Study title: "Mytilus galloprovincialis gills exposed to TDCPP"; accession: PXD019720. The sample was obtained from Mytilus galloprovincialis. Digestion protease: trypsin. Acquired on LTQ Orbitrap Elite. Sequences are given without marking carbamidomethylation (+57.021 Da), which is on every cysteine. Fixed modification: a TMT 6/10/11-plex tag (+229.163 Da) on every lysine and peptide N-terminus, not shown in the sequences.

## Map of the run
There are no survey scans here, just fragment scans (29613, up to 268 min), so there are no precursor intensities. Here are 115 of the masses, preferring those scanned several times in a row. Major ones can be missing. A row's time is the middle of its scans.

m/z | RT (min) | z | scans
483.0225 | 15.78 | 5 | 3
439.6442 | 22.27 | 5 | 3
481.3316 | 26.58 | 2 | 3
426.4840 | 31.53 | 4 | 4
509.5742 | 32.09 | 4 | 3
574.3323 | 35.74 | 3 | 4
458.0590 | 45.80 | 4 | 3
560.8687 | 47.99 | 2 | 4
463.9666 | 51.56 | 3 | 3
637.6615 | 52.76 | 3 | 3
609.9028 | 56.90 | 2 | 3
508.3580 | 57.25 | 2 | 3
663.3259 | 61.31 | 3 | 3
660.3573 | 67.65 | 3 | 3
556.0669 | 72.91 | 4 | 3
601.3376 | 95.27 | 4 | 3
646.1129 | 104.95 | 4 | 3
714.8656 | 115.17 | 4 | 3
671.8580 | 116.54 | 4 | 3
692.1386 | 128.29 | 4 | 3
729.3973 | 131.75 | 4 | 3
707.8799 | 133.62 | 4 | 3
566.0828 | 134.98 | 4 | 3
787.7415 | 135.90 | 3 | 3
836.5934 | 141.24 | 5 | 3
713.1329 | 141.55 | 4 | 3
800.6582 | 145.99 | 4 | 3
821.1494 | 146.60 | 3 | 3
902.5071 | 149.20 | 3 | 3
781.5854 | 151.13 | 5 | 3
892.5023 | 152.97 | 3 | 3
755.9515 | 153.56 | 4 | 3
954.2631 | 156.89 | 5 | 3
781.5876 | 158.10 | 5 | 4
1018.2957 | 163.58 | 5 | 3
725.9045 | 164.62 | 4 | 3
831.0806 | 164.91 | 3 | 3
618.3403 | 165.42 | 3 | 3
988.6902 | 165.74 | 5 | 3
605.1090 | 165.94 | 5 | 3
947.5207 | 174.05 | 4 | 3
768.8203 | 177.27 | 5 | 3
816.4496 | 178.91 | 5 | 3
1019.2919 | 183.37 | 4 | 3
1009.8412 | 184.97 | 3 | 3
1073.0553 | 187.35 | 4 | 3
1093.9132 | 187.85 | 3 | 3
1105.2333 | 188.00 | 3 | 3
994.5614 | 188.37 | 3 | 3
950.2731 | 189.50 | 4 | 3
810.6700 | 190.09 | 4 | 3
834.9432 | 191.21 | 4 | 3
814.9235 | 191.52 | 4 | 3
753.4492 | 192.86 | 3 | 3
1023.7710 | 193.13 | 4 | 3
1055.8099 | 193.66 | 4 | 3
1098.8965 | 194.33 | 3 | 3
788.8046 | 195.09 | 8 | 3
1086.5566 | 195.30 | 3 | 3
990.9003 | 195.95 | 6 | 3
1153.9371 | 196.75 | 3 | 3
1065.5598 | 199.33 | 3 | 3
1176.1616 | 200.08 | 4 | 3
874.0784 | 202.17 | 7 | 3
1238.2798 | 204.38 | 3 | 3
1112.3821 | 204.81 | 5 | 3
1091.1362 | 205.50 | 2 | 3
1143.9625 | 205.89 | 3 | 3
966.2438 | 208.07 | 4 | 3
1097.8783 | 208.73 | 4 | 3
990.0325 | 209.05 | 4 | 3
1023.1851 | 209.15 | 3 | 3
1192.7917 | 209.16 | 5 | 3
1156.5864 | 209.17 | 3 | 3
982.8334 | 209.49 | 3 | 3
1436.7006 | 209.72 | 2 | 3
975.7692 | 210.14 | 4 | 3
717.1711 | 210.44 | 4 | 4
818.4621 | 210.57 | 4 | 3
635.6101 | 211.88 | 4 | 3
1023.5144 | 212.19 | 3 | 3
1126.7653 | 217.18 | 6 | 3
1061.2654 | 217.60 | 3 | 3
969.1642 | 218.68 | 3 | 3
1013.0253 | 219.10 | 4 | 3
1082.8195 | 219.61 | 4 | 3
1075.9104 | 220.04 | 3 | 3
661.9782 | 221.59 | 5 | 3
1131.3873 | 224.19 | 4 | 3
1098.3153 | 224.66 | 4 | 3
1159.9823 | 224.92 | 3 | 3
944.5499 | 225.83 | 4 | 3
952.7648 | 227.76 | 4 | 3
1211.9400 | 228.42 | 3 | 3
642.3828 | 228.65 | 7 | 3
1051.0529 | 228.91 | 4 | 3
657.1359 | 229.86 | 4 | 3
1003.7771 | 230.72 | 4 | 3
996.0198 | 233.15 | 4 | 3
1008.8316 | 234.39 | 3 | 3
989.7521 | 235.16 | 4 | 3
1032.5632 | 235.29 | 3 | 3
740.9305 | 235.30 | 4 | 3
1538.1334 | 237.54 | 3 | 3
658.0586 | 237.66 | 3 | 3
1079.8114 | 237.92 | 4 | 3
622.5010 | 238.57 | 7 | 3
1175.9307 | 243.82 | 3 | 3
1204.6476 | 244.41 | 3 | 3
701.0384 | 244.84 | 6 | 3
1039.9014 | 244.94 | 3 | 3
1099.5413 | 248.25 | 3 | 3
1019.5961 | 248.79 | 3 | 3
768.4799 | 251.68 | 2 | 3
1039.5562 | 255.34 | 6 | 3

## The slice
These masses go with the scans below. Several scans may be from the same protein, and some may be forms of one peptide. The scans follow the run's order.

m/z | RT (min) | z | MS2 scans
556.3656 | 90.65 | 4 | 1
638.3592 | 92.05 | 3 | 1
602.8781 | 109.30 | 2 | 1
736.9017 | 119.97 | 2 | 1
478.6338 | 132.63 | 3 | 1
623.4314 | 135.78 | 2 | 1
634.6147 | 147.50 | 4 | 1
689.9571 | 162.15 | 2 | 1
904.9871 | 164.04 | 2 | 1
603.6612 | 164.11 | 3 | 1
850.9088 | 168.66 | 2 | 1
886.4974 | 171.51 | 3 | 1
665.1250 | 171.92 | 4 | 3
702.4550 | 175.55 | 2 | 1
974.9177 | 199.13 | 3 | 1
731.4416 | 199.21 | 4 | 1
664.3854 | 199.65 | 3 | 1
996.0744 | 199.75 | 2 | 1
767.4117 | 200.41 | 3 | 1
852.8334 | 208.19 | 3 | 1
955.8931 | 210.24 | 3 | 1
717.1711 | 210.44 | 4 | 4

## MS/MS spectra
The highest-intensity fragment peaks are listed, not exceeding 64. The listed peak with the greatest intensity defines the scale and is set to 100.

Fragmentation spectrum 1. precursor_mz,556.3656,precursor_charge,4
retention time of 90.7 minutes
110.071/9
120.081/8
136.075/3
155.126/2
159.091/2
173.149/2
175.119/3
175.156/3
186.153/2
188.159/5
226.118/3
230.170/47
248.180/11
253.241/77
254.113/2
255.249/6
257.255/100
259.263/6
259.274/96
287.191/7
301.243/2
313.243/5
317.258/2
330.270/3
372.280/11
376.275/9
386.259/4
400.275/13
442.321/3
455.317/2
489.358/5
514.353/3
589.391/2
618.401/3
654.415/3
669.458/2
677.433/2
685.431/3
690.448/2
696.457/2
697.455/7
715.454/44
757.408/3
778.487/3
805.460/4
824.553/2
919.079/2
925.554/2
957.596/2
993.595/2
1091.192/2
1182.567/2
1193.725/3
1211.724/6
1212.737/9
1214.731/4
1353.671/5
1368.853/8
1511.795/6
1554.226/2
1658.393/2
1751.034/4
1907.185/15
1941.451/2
Candidates, best first:
1. GLPKPQAKPEIK (high, 98%)
Peak identities:
- cleaved tag, 230.170
- y4, 715.454
- b2, 400.275
- a2, 372.280
- y1, 376.275
- y8, 1368.853
- b1, 287.191
- y2, 489.358
- y3, 618.401

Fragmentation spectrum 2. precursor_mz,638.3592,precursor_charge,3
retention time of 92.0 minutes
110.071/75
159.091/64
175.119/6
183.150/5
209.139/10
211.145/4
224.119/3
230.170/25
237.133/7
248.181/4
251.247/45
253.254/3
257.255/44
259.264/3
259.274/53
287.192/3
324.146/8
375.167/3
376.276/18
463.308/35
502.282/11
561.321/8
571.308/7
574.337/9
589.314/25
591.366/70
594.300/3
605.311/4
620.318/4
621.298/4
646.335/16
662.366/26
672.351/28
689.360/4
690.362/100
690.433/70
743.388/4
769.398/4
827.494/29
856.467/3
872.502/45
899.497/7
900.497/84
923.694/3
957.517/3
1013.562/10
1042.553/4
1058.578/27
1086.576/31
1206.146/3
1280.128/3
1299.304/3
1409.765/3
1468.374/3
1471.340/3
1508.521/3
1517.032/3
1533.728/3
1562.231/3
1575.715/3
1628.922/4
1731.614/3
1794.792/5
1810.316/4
Candidates, best first:
1. GTGGSTPLWHVQSK (high, 99%)
Peak identities:
- b6, 690.362
- b8, 900.497
- Imm-H, 110.071
- y4, 690.433
- y3, 591.366
- Imm-W, 159.091
- a8, 872.502
- y2, 463.308
- b9, 1086.576
- y5, 827.494
- b6-H2O, 672.351
- a9, 1058.578
- a6, 662.366
- b5, 589.314
- cleaved tag, 230.170
- y1, 376.276
- b4, 502.282
- int. HV-CO, 209.139
- y3-NH3, 574.337
- int. WH, 324.146
- a5, 561.321
- int. HV, 237.133
- b5-H2O, 571.308
- int. PL-CO, 183.150
- int. PL, 211.145
- b13 2+, 769.398
- b1, 287.192

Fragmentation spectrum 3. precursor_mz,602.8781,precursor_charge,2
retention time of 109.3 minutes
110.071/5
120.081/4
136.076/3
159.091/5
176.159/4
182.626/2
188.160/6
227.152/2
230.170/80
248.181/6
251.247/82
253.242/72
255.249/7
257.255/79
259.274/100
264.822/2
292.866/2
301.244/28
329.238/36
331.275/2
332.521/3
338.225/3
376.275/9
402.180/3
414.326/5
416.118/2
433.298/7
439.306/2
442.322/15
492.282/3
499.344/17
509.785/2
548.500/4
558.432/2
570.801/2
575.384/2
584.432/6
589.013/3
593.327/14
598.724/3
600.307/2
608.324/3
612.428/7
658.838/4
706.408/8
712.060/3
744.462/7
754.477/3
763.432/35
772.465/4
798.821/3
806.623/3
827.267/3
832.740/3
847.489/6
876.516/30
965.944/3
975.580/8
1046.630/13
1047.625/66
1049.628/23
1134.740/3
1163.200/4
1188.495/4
Candidates, best first:
1. VIGLCGK (high, 99%)
Peak identities:
- cleaved tag, 230.170
- b1, 329.238
- y5, 763.432
- y6, 876.516
- a1, 301.244
- b3, 499.344
- b2, 442.322
- y3, 593.327
- y1, 376.275
- y4, 706.408
- b4, 612.428
- a5, 744.462
- y2, 433.298
- a4, 584.432
- a2, 414.326
- b5, 772.465

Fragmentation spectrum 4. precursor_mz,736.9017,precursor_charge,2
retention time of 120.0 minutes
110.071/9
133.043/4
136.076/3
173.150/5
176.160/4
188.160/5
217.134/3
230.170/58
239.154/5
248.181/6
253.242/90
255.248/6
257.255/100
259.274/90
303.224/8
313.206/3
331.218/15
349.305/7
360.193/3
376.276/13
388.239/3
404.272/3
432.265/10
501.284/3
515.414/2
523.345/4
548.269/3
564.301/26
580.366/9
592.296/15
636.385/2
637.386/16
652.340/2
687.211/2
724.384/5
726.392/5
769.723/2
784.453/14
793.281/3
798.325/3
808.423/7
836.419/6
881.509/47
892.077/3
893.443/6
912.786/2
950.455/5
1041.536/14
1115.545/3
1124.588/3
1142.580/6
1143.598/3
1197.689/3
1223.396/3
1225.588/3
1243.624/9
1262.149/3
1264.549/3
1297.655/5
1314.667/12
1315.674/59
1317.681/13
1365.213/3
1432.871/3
Candidates, best first:
1. TTCPFGGFK (high, 99%)
Peak identities:
- cleaved tag, 230.170
- y6, 881.509
- a3, 564.301
- y4, 637.386
- b1, 331.218
- b3, 592.296
- y5, 784.453
- y7, 1041.536
- y1, 376.276
- b2, 432.265
- y3, 580.366
- a1, 303.224
- a5, 808.423
- y8, 1142.580
- b6, 893.443
- b5, 836.419
- b7, 950.455
- y2, 523.345
- Imm-C(cam), 133.043
- y8-H2O, 1124.588
- a2, 404.272

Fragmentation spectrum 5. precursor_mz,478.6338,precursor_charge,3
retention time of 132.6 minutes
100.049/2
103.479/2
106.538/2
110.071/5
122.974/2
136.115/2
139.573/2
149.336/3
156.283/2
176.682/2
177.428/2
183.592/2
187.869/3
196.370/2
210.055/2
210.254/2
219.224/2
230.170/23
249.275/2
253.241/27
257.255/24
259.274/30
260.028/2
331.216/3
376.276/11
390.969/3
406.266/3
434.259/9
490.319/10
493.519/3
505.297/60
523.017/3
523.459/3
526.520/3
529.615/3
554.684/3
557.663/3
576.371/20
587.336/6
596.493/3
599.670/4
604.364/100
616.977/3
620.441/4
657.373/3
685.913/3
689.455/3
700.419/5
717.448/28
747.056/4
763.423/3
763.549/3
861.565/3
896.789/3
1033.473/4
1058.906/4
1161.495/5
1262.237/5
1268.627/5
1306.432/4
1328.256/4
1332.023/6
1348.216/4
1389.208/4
Candidates, best first:
1. GFAVIINNK (high, 99%)
Peak identities:
- b4, 604.364
- b3, 505.297
- b5, 717.448
- cleaved tag, 230.170
- a4, 576.371
- y1, 376.276
- y2, 490.319
- b2, 434.259
- y3-NH3, 587.336
- y4-NH3, 700.419
- a5, 689.455
- a2, 406.266

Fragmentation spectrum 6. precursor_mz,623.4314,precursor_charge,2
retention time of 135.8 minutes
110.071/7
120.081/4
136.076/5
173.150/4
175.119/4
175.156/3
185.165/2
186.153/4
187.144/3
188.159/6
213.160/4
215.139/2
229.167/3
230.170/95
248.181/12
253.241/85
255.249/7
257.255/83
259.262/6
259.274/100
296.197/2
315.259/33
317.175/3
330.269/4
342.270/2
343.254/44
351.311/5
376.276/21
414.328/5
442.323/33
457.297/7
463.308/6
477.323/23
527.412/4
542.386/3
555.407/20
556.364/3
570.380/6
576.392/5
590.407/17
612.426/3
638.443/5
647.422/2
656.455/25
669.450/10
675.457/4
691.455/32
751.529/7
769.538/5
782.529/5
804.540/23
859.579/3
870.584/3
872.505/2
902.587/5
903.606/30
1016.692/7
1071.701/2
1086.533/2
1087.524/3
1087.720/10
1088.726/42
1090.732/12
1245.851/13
Candidates, best first:
1. IVITITK (high, 99%)
Peak identities:
- cleaved tag, 230.170
- b1, 343.254
- a1, 315.259
- b2, 442.323
- y4, 691.455
- y6, 903.606
- b4, 656.455
- y2, 477.323
- y5, 804.540
- y1, 376.276
- b3, 555.407
- y3, 590.407
- precursor, 1245.851
- b5-H2O, 751.529
- b5, 769.538
- b4-H2O, 638.443
- a2, 414.328
- a3, 527.412
- b6, 870.584

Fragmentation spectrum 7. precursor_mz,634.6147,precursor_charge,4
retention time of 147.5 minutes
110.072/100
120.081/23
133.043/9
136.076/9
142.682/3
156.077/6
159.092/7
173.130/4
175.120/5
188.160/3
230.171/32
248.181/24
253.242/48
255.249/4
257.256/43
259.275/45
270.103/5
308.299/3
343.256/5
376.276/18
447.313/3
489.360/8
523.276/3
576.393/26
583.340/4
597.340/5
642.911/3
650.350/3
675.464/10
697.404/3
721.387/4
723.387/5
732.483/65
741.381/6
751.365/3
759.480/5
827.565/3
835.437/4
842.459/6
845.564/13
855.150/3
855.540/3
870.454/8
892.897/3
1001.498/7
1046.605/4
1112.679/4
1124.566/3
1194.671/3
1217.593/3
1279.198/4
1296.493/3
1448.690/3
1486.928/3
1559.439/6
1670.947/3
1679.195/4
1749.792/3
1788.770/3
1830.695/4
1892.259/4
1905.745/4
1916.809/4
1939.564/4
Candidates, best first:
1. KGDWTFVTCHIGVSLK (high, 99%)
Peak identities:
- Imm-H, 110.072
- y5, 732.483
- cleaved tag, 230.171
- y3, 576.393
- Imm-F, 120.081
- y1, 376.276
- y6, 845.564
- y4, 675.464
- Imm-C(cam), 133.043
- y2, 489.360
- Imm-W, 159.092
- b6 2+, 597.340
- b3, 759.480
- b5, 1046.605
- y6-H2O, 827.565
- b8 2+, 697.404
- y15 3+, 650.350

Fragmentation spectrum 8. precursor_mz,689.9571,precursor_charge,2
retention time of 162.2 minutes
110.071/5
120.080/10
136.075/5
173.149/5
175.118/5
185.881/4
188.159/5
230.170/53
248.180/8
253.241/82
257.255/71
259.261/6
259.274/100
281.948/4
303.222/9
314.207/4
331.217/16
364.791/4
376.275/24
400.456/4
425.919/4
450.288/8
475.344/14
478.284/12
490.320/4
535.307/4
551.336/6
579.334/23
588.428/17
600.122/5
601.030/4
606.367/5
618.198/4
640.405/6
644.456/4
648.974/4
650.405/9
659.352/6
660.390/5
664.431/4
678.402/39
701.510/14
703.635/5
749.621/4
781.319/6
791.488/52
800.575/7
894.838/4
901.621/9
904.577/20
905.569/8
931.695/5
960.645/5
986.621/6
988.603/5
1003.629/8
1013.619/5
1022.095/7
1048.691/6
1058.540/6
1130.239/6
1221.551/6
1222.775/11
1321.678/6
Candidates, best first:
1. TFTVLLVK (high, 99%)
Peak identities:
- cleaved tag, 230.170
- b5, 791.488
- b4, 678.402
- y1, 376.275
- b3, 579.334
- b6, 904.577
- y3, 588.428
- b1, 331.217
- y2, 475.344
- y4, 701.510
- b2, 478.284
- Imm-F, 120.080
- a4, 650.405
- a1, 303.222
- y6, 901.621
- b7, 1003.629
- a2, 450.288
- y5, 800.575
- a3, 551.336
- y7, 1048.691
- b4-H2O, 660.390
- int. TVL, 314.207

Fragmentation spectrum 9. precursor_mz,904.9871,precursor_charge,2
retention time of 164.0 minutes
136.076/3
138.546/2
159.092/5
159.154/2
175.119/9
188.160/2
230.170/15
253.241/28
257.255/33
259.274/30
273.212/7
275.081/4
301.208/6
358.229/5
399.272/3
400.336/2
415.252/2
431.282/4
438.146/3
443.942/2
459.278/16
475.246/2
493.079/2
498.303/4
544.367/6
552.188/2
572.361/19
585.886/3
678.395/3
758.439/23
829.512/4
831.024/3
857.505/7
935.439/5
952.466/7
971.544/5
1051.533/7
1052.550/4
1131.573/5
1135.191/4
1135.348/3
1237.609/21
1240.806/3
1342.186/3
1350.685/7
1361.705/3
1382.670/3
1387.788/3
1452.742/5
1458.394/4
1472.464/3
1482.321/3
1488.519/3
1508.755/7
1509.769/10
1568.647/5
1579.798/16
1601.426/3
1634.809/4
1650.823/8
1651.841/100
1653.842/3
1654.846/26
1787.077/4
Candidates, best first:
1. AGTIWVNCYNILR (high, 99%)
Peak identities:
- b5, 758.439
- y9, 1237.609
- b4, 572.361
- b3, 459.278
- cleaved tag, 230.170
- y12 13C, 1509.769
- y1, 175.119
- y10, 1350.685
- y7, 952.466
- b6, 857.505
- a1, 273.212
- y8, 1051.533
- y12, 1508.755
- a4, 544.367
- b1, 301.208
- Imm-W, 159.092
- b8, 1131.573
- b2, 358.229
- b7, 971.544
- y7-NH3, 935.439
- a3, 431.282
- a6, 829.512
- y4-NH3, 498.303
- Imm-Y, 136.076
- int. NCY, 438.146
- y5, 678.395
- int. NCYN, 552.188

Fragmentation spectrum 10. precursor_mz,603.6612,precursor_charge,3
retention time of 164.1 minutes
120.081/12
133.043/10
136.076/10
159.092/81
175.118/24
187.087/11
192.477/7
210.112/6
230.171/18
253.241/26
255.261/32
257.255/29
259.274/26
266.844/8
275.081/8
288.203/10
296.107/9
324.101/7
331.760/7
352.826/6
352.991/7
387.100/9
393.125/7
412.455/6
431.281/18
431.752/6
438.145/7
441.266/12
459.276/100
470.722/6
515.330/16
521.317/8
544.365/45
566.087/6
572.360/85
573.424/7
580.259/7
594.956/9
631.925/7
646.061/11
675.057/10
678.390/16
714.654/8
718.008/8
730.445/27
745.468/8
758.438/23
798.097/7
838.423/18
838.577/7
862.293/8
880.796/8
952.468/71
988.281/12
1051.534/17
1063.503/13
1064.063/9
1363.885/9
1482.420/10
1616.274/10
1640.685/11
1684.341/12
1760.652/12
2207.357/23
The same neutral mass as scan 9, in a different charge state and at about the same time. The peaks in common include that scan's b3, b4, b5, y1, y5, y7 and y8.
Candidates, best first:
1. AGTIWVNCYNILR (high, 99%)
Peak identities:
- b3, 459.276
- b4, 572.360
- Imm-W, 159.092
- y7, 952.468
- a4, 544.365
- a5, 730.445
- y1, 175.118
- b5, 758.438
- a3, 431.281
- y6, 838.423
- cleaved tag, 230.171
- y8, 1051.534
- y5, 678.390
- y4, 515.330
- b3-H2O, 441.266
- y2, 288.203
- Imm-Y, 136.076
- Imm-C(cam), 133.043
- int. CY-CO, 296.107
- int. NC, 275.081
- int. NCY, 438.145
- int. CY, 324.101

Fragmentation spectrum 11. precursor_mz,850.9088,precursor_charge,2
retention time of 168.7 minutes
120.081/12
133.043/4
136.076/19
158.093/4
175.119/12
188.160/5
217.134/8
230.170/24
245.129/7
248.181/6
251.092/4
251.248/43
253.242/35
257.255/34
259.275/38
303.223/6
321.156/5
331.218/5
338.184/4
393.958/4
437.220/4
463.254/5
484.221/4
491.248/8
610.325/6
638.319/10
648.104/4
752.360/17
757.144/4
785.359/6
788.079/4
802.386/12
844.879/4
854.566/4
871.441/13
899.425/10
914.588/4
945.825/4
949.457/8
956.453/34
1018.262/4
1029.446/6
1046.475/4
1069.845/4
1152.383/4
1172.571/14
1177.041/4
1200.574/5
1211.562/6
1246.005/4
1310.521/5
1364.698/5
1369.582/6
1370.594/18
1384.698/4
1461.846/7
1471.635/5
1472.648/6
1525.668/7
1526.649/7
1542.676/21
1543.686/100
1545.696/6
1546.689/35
Candidates, best first:
1. TCFNFGPFYYR (high, 99%)
Peak identities:
- b6, 956.453
- cleaved tag, 230.170
- Imm-Y, 136.076
- y10, 1370.594
- b4, 752.360
- a8, 1172.571
- y1, 175.119
- Imm-F, 120.081
- y6, 802.386
- b3, 638.319
- b5, 899.425
- b2, 491.248
- y7, 949.457
- a3, 610.325
- a1, 303.223
- y6-NH3, 785.359
- a2, 463.254
- b8, 1200.574
- b1, 331.218
- y2-NH3, 321.156
- y3-NH3, 484.221
- y8-NH3, 1046.475
- y2, 338.184
- y1-NH3, 158.093
- Imm-C(cam), 133.043

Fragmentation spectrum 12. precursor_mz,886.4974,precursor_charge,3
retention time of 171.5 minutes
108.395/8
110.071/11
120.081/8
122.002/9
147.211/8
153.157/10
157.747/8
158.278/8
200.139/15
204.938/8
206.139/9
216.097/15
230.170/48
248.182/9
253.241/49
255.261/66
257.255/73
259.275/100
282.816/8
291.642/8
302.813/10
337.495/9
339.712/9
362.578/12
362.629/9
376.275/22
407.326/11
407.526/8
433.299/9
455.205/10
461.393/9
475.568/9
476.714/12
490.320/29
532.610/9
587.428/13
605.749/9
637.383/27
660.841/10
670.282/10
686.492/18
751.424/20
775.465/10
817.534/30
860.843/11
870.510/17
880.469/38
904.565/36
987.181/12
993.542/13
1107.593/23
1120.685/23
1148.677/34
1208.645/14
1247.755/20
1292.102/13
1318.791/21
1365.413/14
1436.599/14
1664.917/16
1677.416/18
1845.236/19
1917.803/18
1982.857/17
Candidates, best first:
1. KVMSPFVAMTNIENFNK (high, 99%)
Peak identities:
- cleaved tag, 230.170
- y5, 880.469
- b4, 904.565
- b6, 1148.677
- b3, 817.534
- y2, 490.320
- y3, 637.383
- a6, 1120.685
- y7, 1107.593
- y1, 376.275
- b8, 1318.791
- b7, 1247.755
- y4, 751.424
- b2, 686.492
- b11, 1664.917
- y8, 1208.645
- b1, 587.428
- y6, 993.542
- Imm-F, 120.081

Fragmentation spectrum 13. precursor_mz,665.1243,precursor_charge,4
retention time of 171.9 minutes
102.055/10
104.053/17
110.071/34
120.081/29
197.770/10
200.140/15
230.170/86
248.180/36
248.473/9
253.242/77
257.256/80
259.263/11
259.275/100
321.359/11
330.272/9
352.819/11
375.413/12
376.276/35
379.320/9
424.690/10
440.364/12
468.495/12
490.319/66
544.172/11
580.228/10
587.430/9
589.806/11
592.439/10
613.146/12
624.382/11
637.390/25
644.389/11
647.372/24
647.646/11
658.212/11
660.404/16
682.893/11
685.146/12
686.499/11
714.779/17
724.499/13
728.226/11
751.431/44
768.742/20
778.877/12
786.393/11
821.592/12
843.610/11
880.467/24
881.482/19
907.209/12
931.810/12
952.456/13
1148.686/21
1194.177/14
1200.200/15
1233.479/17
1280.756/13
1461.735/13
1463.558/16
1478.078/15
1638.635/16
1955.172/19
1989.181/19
Same neutral mass as scan 12, in a different charge state and at about the same time. Recurring here: that scan's b1, b2, b6, y1, y2, y3, y4 and y5.
Candidates, best first:
1. KVMSPFVAMTNIENFNK (high, 99%)
Peak identities:
- cleaved tag, 230.170
- y2, 490.319
- y4, 751.431
- y1, 376.276
- Imm-F, 120.081
- y3, 637.390
- y5, 880.467
- b6, 1148.686
- Imm-M, 104.053
- b2, 686.499
- b7 2+, 624.382
- Imm-E, 102.055
- b1, 587.430

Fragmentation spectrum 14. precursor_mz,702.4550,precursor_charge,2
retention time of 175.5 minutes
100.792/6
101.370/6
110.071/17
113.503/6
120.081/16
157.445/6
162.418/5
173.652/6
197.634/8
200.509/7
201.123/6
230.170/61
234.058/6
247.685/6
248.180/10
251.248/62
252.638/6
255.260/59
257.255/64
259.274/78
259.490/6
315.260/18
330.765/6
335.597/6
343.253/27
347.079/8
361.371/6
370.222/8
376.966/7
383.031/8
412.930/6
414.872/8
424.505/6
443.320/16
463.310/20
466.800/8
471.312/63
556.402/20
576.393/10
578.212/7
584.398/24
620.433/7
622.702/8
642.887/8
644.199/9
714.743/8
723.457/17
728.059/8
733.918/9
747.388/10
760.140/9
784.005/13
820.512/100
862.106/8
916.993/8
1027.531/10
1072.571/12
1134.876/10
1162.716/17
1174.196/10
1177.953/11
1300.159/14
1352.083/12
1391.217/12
Candidates, best first:
1. IQIPFISK (high, 99%)
Peak identities:
- y5, 820.512
- b2, 471.312
- cleaved tag, 230.170
- b1, 343.253
- b3, 584.398
- a3, 556.402
- y2, 463.310
- a1, 315.260
- y4, 723.457
- Imm-F, 120.081
- a2, 443.320
- y3, 576.393

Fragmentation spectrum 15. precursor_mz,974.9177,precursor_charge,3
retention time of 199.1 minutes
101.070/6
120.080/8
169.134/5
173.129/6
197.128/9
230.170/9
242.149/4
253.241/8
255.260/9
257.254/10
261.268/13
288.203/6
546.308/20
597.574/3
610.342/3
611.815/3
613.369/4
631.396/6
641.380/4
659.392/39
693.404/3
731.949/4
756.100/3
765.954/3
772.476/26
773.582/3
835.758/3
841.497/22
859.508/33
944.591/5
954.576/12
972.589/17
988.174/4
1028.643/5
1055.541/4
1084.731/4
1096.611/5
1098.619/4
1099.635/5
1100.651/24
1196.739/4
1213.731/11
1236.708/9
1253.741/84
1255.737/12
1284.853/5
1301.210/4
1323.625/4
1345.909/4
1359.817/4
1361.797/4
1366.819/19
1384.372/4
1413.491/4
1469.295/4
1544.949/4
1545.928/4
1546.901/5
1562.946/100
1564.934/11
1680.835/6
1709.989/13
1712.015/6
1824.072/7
Candidates, best first:
1. TTNIISIQLFPVIPEGKPVELR (high, 99%)
Peak identities:
- y12, 1562.946
- y9, 1253.741
- b4, 659.392
- b6, 859.508
- b5, 772.476
- b8, 1100.651
- b6-H2O, 841.497
- b3, 546.308
- y10, 1366.819
- b7, 972.589
- b7-H2O, 954.576
- b9, 1213.731
- int. PV, 197.128
- cleaved tag, 230.170
- y9-NH3, 1236.708
- Imm-F, 120.080
- a4, 631.396
- Imm-Q, 101.070
- y2, 288.203
- a7, 944.591
- int. PV-CO, 169.134
- y12-H2O, 1544.949
- y12-NH3, 1545.928
- int. IQ, 242.149
- y5, 613.369
- b4-H2O, 641.380

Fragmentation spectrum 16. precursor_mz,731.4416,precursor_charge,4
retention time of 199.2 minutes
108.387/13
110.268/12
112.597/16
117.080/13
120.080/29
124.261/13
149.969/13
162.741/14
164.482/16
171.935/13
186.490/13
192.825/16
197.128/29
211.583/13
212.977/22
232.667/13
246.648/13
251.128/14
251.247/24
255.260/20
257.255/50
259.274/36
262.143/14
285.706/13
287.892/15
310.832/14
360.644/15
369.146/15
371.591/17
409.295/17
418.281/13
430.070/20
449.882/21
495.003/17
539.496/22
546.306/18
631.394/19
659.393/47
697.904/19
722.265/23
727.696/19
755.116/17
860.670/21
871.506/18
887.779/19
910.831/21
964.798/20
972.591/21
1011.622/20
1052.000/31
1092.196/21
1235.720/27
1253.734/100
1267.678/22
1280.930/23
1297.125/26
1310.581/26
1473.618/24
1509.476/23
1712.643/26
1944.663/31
Same neutral mass as scan 15, in a different charge state and at about the same time. Recurring here: that scan's b3, b4, b7 and y9.
Candidates, best first:
1. TTNIISIQLFPVIPEGKPVELR (low, 60%)
2. something else (low, 40%)
Peak identities:
- y9, 1253.734
- b4, 659.393
- Imm-F, 120.080
- y9-H2O, 1235.720
- b7, 972.591
- a4, 631.394
- b3, 546.306

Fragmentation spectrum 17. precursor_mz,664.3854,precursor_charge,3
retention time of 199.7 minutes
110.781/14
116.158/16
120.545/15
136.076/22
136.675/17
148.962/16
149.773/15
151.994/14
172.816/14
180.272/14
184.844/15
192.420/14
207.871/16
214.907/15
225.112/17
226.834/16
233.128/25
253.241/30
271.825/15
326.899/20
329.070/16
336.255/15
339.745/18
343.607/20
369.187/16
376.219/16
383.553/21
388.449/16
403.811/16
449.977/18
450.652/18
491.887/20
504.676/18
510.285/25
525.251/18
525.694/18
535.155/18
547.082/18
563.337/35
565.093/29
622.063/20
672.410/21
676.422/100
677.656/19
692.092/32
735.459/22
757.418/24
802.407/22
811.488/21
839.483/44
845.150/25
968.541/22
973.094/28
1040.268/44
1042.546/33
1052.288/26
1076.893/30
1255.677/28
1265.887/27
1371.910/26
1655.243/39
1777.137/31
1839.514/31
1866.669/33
Candidates, best first:
1. AVYIYLAPYFANK (fairly high, 90%)
Peak identities:
- b4, 676.422
- b5, 839.483
- b3, 563.337
- Imm-Y, 136.076
- y6, 968.541
- a5, 811.488

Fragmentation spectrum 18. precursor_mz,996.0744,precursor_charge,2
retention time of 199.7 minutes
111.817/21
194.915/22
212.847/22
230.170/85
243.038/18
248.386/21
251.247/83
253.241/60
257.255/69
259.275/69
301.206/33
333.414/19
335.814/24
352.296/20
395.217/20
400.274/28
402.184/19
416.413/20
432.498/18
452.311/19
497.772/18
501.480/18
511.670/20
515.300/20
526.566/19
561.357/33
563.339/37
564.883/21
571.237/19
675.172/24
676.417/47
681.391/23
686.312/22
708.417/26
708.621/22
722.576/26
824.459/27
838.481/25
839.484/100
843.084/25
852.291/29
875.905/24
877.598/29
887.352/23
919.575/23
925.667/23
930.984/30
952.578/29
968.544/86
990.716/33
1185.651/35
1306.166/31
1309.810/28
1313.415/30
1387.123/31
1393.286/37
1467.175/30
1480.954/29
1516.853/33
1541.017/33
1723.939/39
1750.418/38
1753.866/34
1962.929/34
Same neutral mass as scan 17, at another charge and at about the same time. The peaks in common include scan 17's b3, b4, b5 and y6.
Candidates, best first:
1. AVYIYLAPYFANK (high, 99%)
Peak identities:
- b5, 839.484
- y6, 968.544
- cleaved tag, 230.170
- b4, 676.417
- b3, 563.339
- b1, 301.206
- y3, 561.357
- b6, 952.578
- b2, 400.274
- y4, 708.417

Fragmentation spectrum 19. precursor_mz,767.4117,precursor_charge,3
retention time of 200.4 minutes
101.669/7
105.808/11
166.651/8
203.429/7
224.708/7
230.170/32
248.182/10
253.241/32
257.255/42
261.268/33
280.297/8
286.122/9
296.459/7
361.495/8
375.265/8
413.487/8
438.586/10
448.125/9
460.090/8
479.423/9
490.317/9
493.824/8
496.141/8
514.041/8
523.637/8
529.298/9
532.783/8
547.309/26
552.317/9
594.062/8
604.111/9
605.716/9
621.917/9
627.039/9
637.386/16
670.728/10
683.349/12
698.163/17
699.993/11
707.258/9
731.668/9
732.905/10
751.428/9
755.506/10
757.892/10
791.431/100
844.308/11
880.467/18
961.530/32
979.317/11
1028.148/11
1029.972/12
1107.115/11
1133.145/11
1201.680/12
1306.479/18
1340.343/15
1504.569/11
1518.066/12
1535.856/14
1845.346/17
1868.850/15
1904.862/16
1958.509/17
Relative to scan 13, the neutral mass is about 357.25 Da lighter. The peaks in common include that scan's y2, y3, y4 and y5. Moved by the same mass: scan 13's b6 to 791.431 (b5 here).
Candidates, best first:
1. VMSPFVAMTNIENFNK (fairly high, 90%)
Peak identities:
- b5, 791.431
- b7, 961.530
- cleaved tag, 230.170
- b3, 547.309
- y5, 880.467
- y3, 637.386
- y4, 751.428
- b3-H2O, 529.298
- y2, 490.317

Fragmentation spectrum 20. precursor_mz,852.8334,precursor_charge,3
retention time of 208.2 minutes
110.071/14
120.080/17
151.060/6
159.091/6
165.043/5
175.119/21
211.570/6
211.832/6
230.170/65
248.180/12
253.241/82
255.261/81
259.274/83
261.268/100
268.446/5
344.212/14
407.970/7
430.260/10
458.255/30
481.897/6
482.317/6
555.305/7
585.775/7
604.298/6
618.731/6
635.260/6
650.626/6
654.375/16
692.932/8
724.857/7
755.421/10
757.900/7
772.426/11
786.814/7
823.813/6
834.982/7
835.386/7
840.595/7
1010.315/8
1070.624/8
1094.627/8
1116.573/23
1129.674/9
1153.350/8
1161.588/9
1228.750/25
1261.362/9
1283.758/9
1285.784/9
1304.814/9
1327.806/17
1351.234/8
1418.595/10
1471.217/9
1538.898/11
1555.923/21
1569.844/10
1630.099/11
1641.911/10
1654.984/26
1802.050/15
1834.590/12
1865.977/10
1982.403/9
Candidates, best first:
1. NNPVTFVDIVVKLQNIER (high, 99%)
Peak identities:
- cleaved tag, 230.170
- b2, 458.255
- y12, 1654.984
- y8, 1228.750
- b8, 1116.573
- y11, 1555.923
- y1, 175.119
- y9, 1327.806
- Imm-F, 120.080
- b4, 654.375
- y13, 1802.050
- b1, 344.212
- y11-NH3, 1538.898
- y6, 772.426
- a2, 430.260
- b5, 755.421
- y7, 1129.674
- b15 2+, 1070.624
- b3, 555.305

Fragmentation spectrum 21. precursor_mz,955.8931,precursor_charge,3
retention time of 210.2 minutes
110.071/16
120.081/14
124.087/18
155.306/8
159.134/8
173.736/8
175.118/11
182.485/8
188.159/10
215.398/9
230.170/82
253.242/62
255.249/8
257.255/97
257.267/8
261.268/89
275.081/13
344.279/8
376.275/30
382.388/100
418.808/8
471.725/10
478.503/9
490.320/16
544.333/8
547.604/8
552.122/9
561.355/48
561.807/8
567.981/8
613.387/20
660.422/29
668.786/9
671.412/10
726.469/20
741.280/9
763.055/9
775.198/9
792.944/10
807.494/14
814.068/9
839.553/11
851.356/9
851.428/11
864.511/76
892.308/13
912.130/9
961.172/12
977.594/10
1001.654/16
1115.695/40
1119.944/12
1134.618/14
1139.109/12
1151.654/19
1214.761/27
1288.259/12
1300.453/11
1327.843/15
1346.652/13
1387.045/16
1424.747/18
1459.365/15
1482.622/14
Candidates, best first:
1. KGPFLNVINCISSLGFVANK (high, 99%)
Peak identities:
- cleaved tag, 230.170
- y6, 864.511
- y3, 561.355
- b6, 1115.695
- y1, 376.275
- y4, 660.422
- b7, 1214.761
- y9, 1151.654
- y2, 490.320
- b5, 1001.654
- b8, 1327.843
- y5, 807.494
- Imm-F, 120.081
- b10-NH3 2+, 792.944
- y7, 977.594
- y3-NH3, 544.333

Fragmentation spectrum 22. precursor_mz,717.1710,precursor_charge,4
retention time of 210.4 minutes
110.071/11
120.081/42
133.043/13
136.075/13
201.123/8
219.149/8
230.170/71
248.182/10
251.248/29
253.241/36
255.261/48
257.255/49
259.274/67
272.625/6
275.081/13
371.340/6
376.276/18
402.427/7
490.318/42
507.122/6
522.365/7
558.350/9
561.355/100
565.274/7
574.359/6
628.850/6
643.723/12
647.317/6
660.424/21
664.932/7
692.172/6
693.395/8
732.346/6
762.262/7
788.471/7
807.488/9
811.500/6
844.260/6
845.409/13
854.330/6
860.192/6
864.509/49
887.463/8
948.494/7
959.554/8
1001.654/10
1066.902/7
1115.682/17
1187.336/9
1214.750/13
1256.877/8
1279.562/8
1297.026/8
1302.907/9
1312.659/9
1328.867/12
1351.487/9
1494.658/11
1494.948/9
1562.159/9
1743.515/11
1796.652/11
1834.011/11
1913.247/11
The same neutral mass as scan 21, in a different charge state and at about the same time. The peaks in common include scan 21's b6, b7, y1, y2, y3, y4, y5 and y6.
Candidates, best first:
1. KGPFLNVINCISSLGFVANK (fairly high, 90%)
Peak identities:
- y3, 561.355
- cleaved tag, 230.170
- y6, 864.509
- Imm-F, 120.081
- y2, 490.318
- y4, 660.424
- y1, 376.276
- b6, 1115.682
- Imm-C(cam), 133.043
- b7, 1214.750
- b5, 1001.654
- y5, 807.488
- b6 2+, 558.350

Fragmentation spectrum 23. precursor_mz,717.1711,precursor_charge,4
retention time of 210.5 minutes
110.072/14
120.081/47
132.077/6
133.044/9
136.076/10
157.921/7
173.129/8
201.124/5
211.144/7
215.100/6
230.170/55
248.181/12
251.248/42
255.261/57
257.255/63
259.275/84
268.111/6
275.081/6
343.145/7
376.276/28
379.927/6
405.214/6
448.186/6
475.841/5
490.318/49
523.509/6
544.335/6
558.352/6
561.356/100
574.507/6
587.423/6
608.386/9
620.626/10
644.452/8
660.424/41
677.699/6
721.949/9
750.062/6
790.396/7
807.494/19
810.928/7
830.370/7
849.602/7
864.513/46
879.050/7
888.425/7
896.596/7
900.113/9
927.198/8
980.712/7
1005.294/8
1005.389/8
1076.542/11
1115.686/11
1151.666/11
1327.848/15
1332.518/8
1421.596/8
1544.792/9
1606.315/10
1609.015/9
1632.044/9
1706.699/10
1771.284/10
The same precursor as scan 22 and at about the same time. The peaks in common include scan 22's b6 2+, y1, y2, y3, y4, y5 and y6.
Candidates, best first:
1. KGPFLNVINCISSLGFVANK (high, 99%)
Peak identities:
- y3, 561.356
- cleaved tag, 230.170
- y2, 490.318
- Imm-F, 120.081
- y6, 864.513
- y4, 660.424
- y1, 376.276
- y5, 807.494
- b8, 1327.848
- y9, 1151.666
- Imm-C(cam), 133.044
- b2, 644.452
- y3-NH3, 544.335
- b1, 587.423
- b6 2+, 558.352
- int. CISS, 448.186
- int. SLGF, 405.214

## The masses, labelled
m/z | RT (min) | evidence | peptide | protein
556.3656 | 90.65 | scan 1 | GLPKPQAKPEIK | Omega-crystallin (A0A8B6GKQ4)
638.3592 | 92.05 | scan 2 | GTGGSTPLWHVQSK | SCO-spondin (A0A8B6DPQ0)
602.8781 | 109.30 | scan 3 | VIGLCGK | SCO-spondin (A0A8B6DPQ0)
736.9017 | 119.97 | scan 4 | TTCPFGGFK | Omega-crystallin (A0A8B6GKQ4)
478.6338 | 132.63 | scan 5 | GFAVIINNK | Caspase 7 (A0A8B6CB06)
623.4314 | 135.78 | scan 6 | IVITITK | SCO-spondin (A0A8B6DPQ0)
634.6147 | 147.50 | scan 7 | KGDWTFVTCHIGVSLK | SCO-spondin (A0A8B6DPQ0)
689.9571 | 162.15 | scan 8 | TFTVLLVK | a variant or close relative of SCO-spondin (A0A8B6DPQ0)
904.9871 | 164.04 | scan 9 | AGTIWVNCYNILR | Omega-crystallin (A0A8B6GKQ4)
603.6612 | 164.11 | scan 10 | AGTIWVNCYNILR | Omega-crystallin (A0A8B6GKQ4)
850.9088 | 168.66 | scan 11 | TCFNFGPFYYR | SCO-spondin (A0A8B6DPQ0)
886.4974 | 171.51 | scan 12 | KVMSPFVAMTNIENFNK | Transgelin-like protein-2 (A0A0K0YB45)
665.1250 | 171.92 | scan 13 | KVMSPFVAMTNIENFNK | Transgelin-like protein-2 (A0A0K0YB45)
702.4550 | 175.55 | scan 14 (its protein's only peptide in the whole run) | IQIPFISK | COP9 signalosome complex subunit 2 (A0A8B6E2A8) (rests on one peptide)
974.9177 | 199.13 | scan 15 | TTNIISIQLFPVIPEGKPVELR | SCO-spondin (A0A8B6DPQ0)
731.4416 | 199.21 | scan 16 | TTNIISIQLFPVIPEGKPVELR (uncertain) | SCO-spondin (A0A8B6DPQ0), if the peptide is right
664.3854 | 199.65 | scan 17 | AVYIYLAPYFANK | SCO-spondin (A0A8B6DPQ0)
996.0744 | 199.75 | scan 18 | AVYIYLAPYFANK | SCO-spondin (A0A8B6DPQ0)
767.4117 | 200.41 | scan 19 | VMSPFVAMTNIENFNK | Transgelin-like protein-2 (A0A0K0YB45)
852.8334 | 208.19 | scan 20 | NNPVTFVDIVVKLQNIER | SCO-spondin (A0A8B6DPQ0)
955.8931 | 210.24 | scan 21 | KGPFLNVINCISSLGFVANK | Transgelin-like protein-2 (A0A0K0YB45)
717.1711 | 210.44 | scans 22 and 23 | KGPFLNVINCISSLGFVANK | Transgelin-like protein-2 (A0A0K0YB45)

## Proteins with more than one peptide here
- Scans 1, 4, 9 and 10: 3 peptides of Omega-crystallin (MGAL_10B023521, A0A8B6GKQ4). These scans cover residues 2-13 and 443-464 of its 540 residues.
- Scans 2, 3, 6, 7, 8, 11, 15, 17, 18 and 20: 9 peptides of SCO-spondin (MGAL_10B040589, A0A8B6DPQ0) or of its close relatives. Scan 16 may belong here too.
- Scans 12, 13, 19, 21, 22 and 23: 3 peptides of Transgelin-like protein-2 (A0A0K0YB45). These scans cover residues 90-106 and 129-148 of its 166 residues.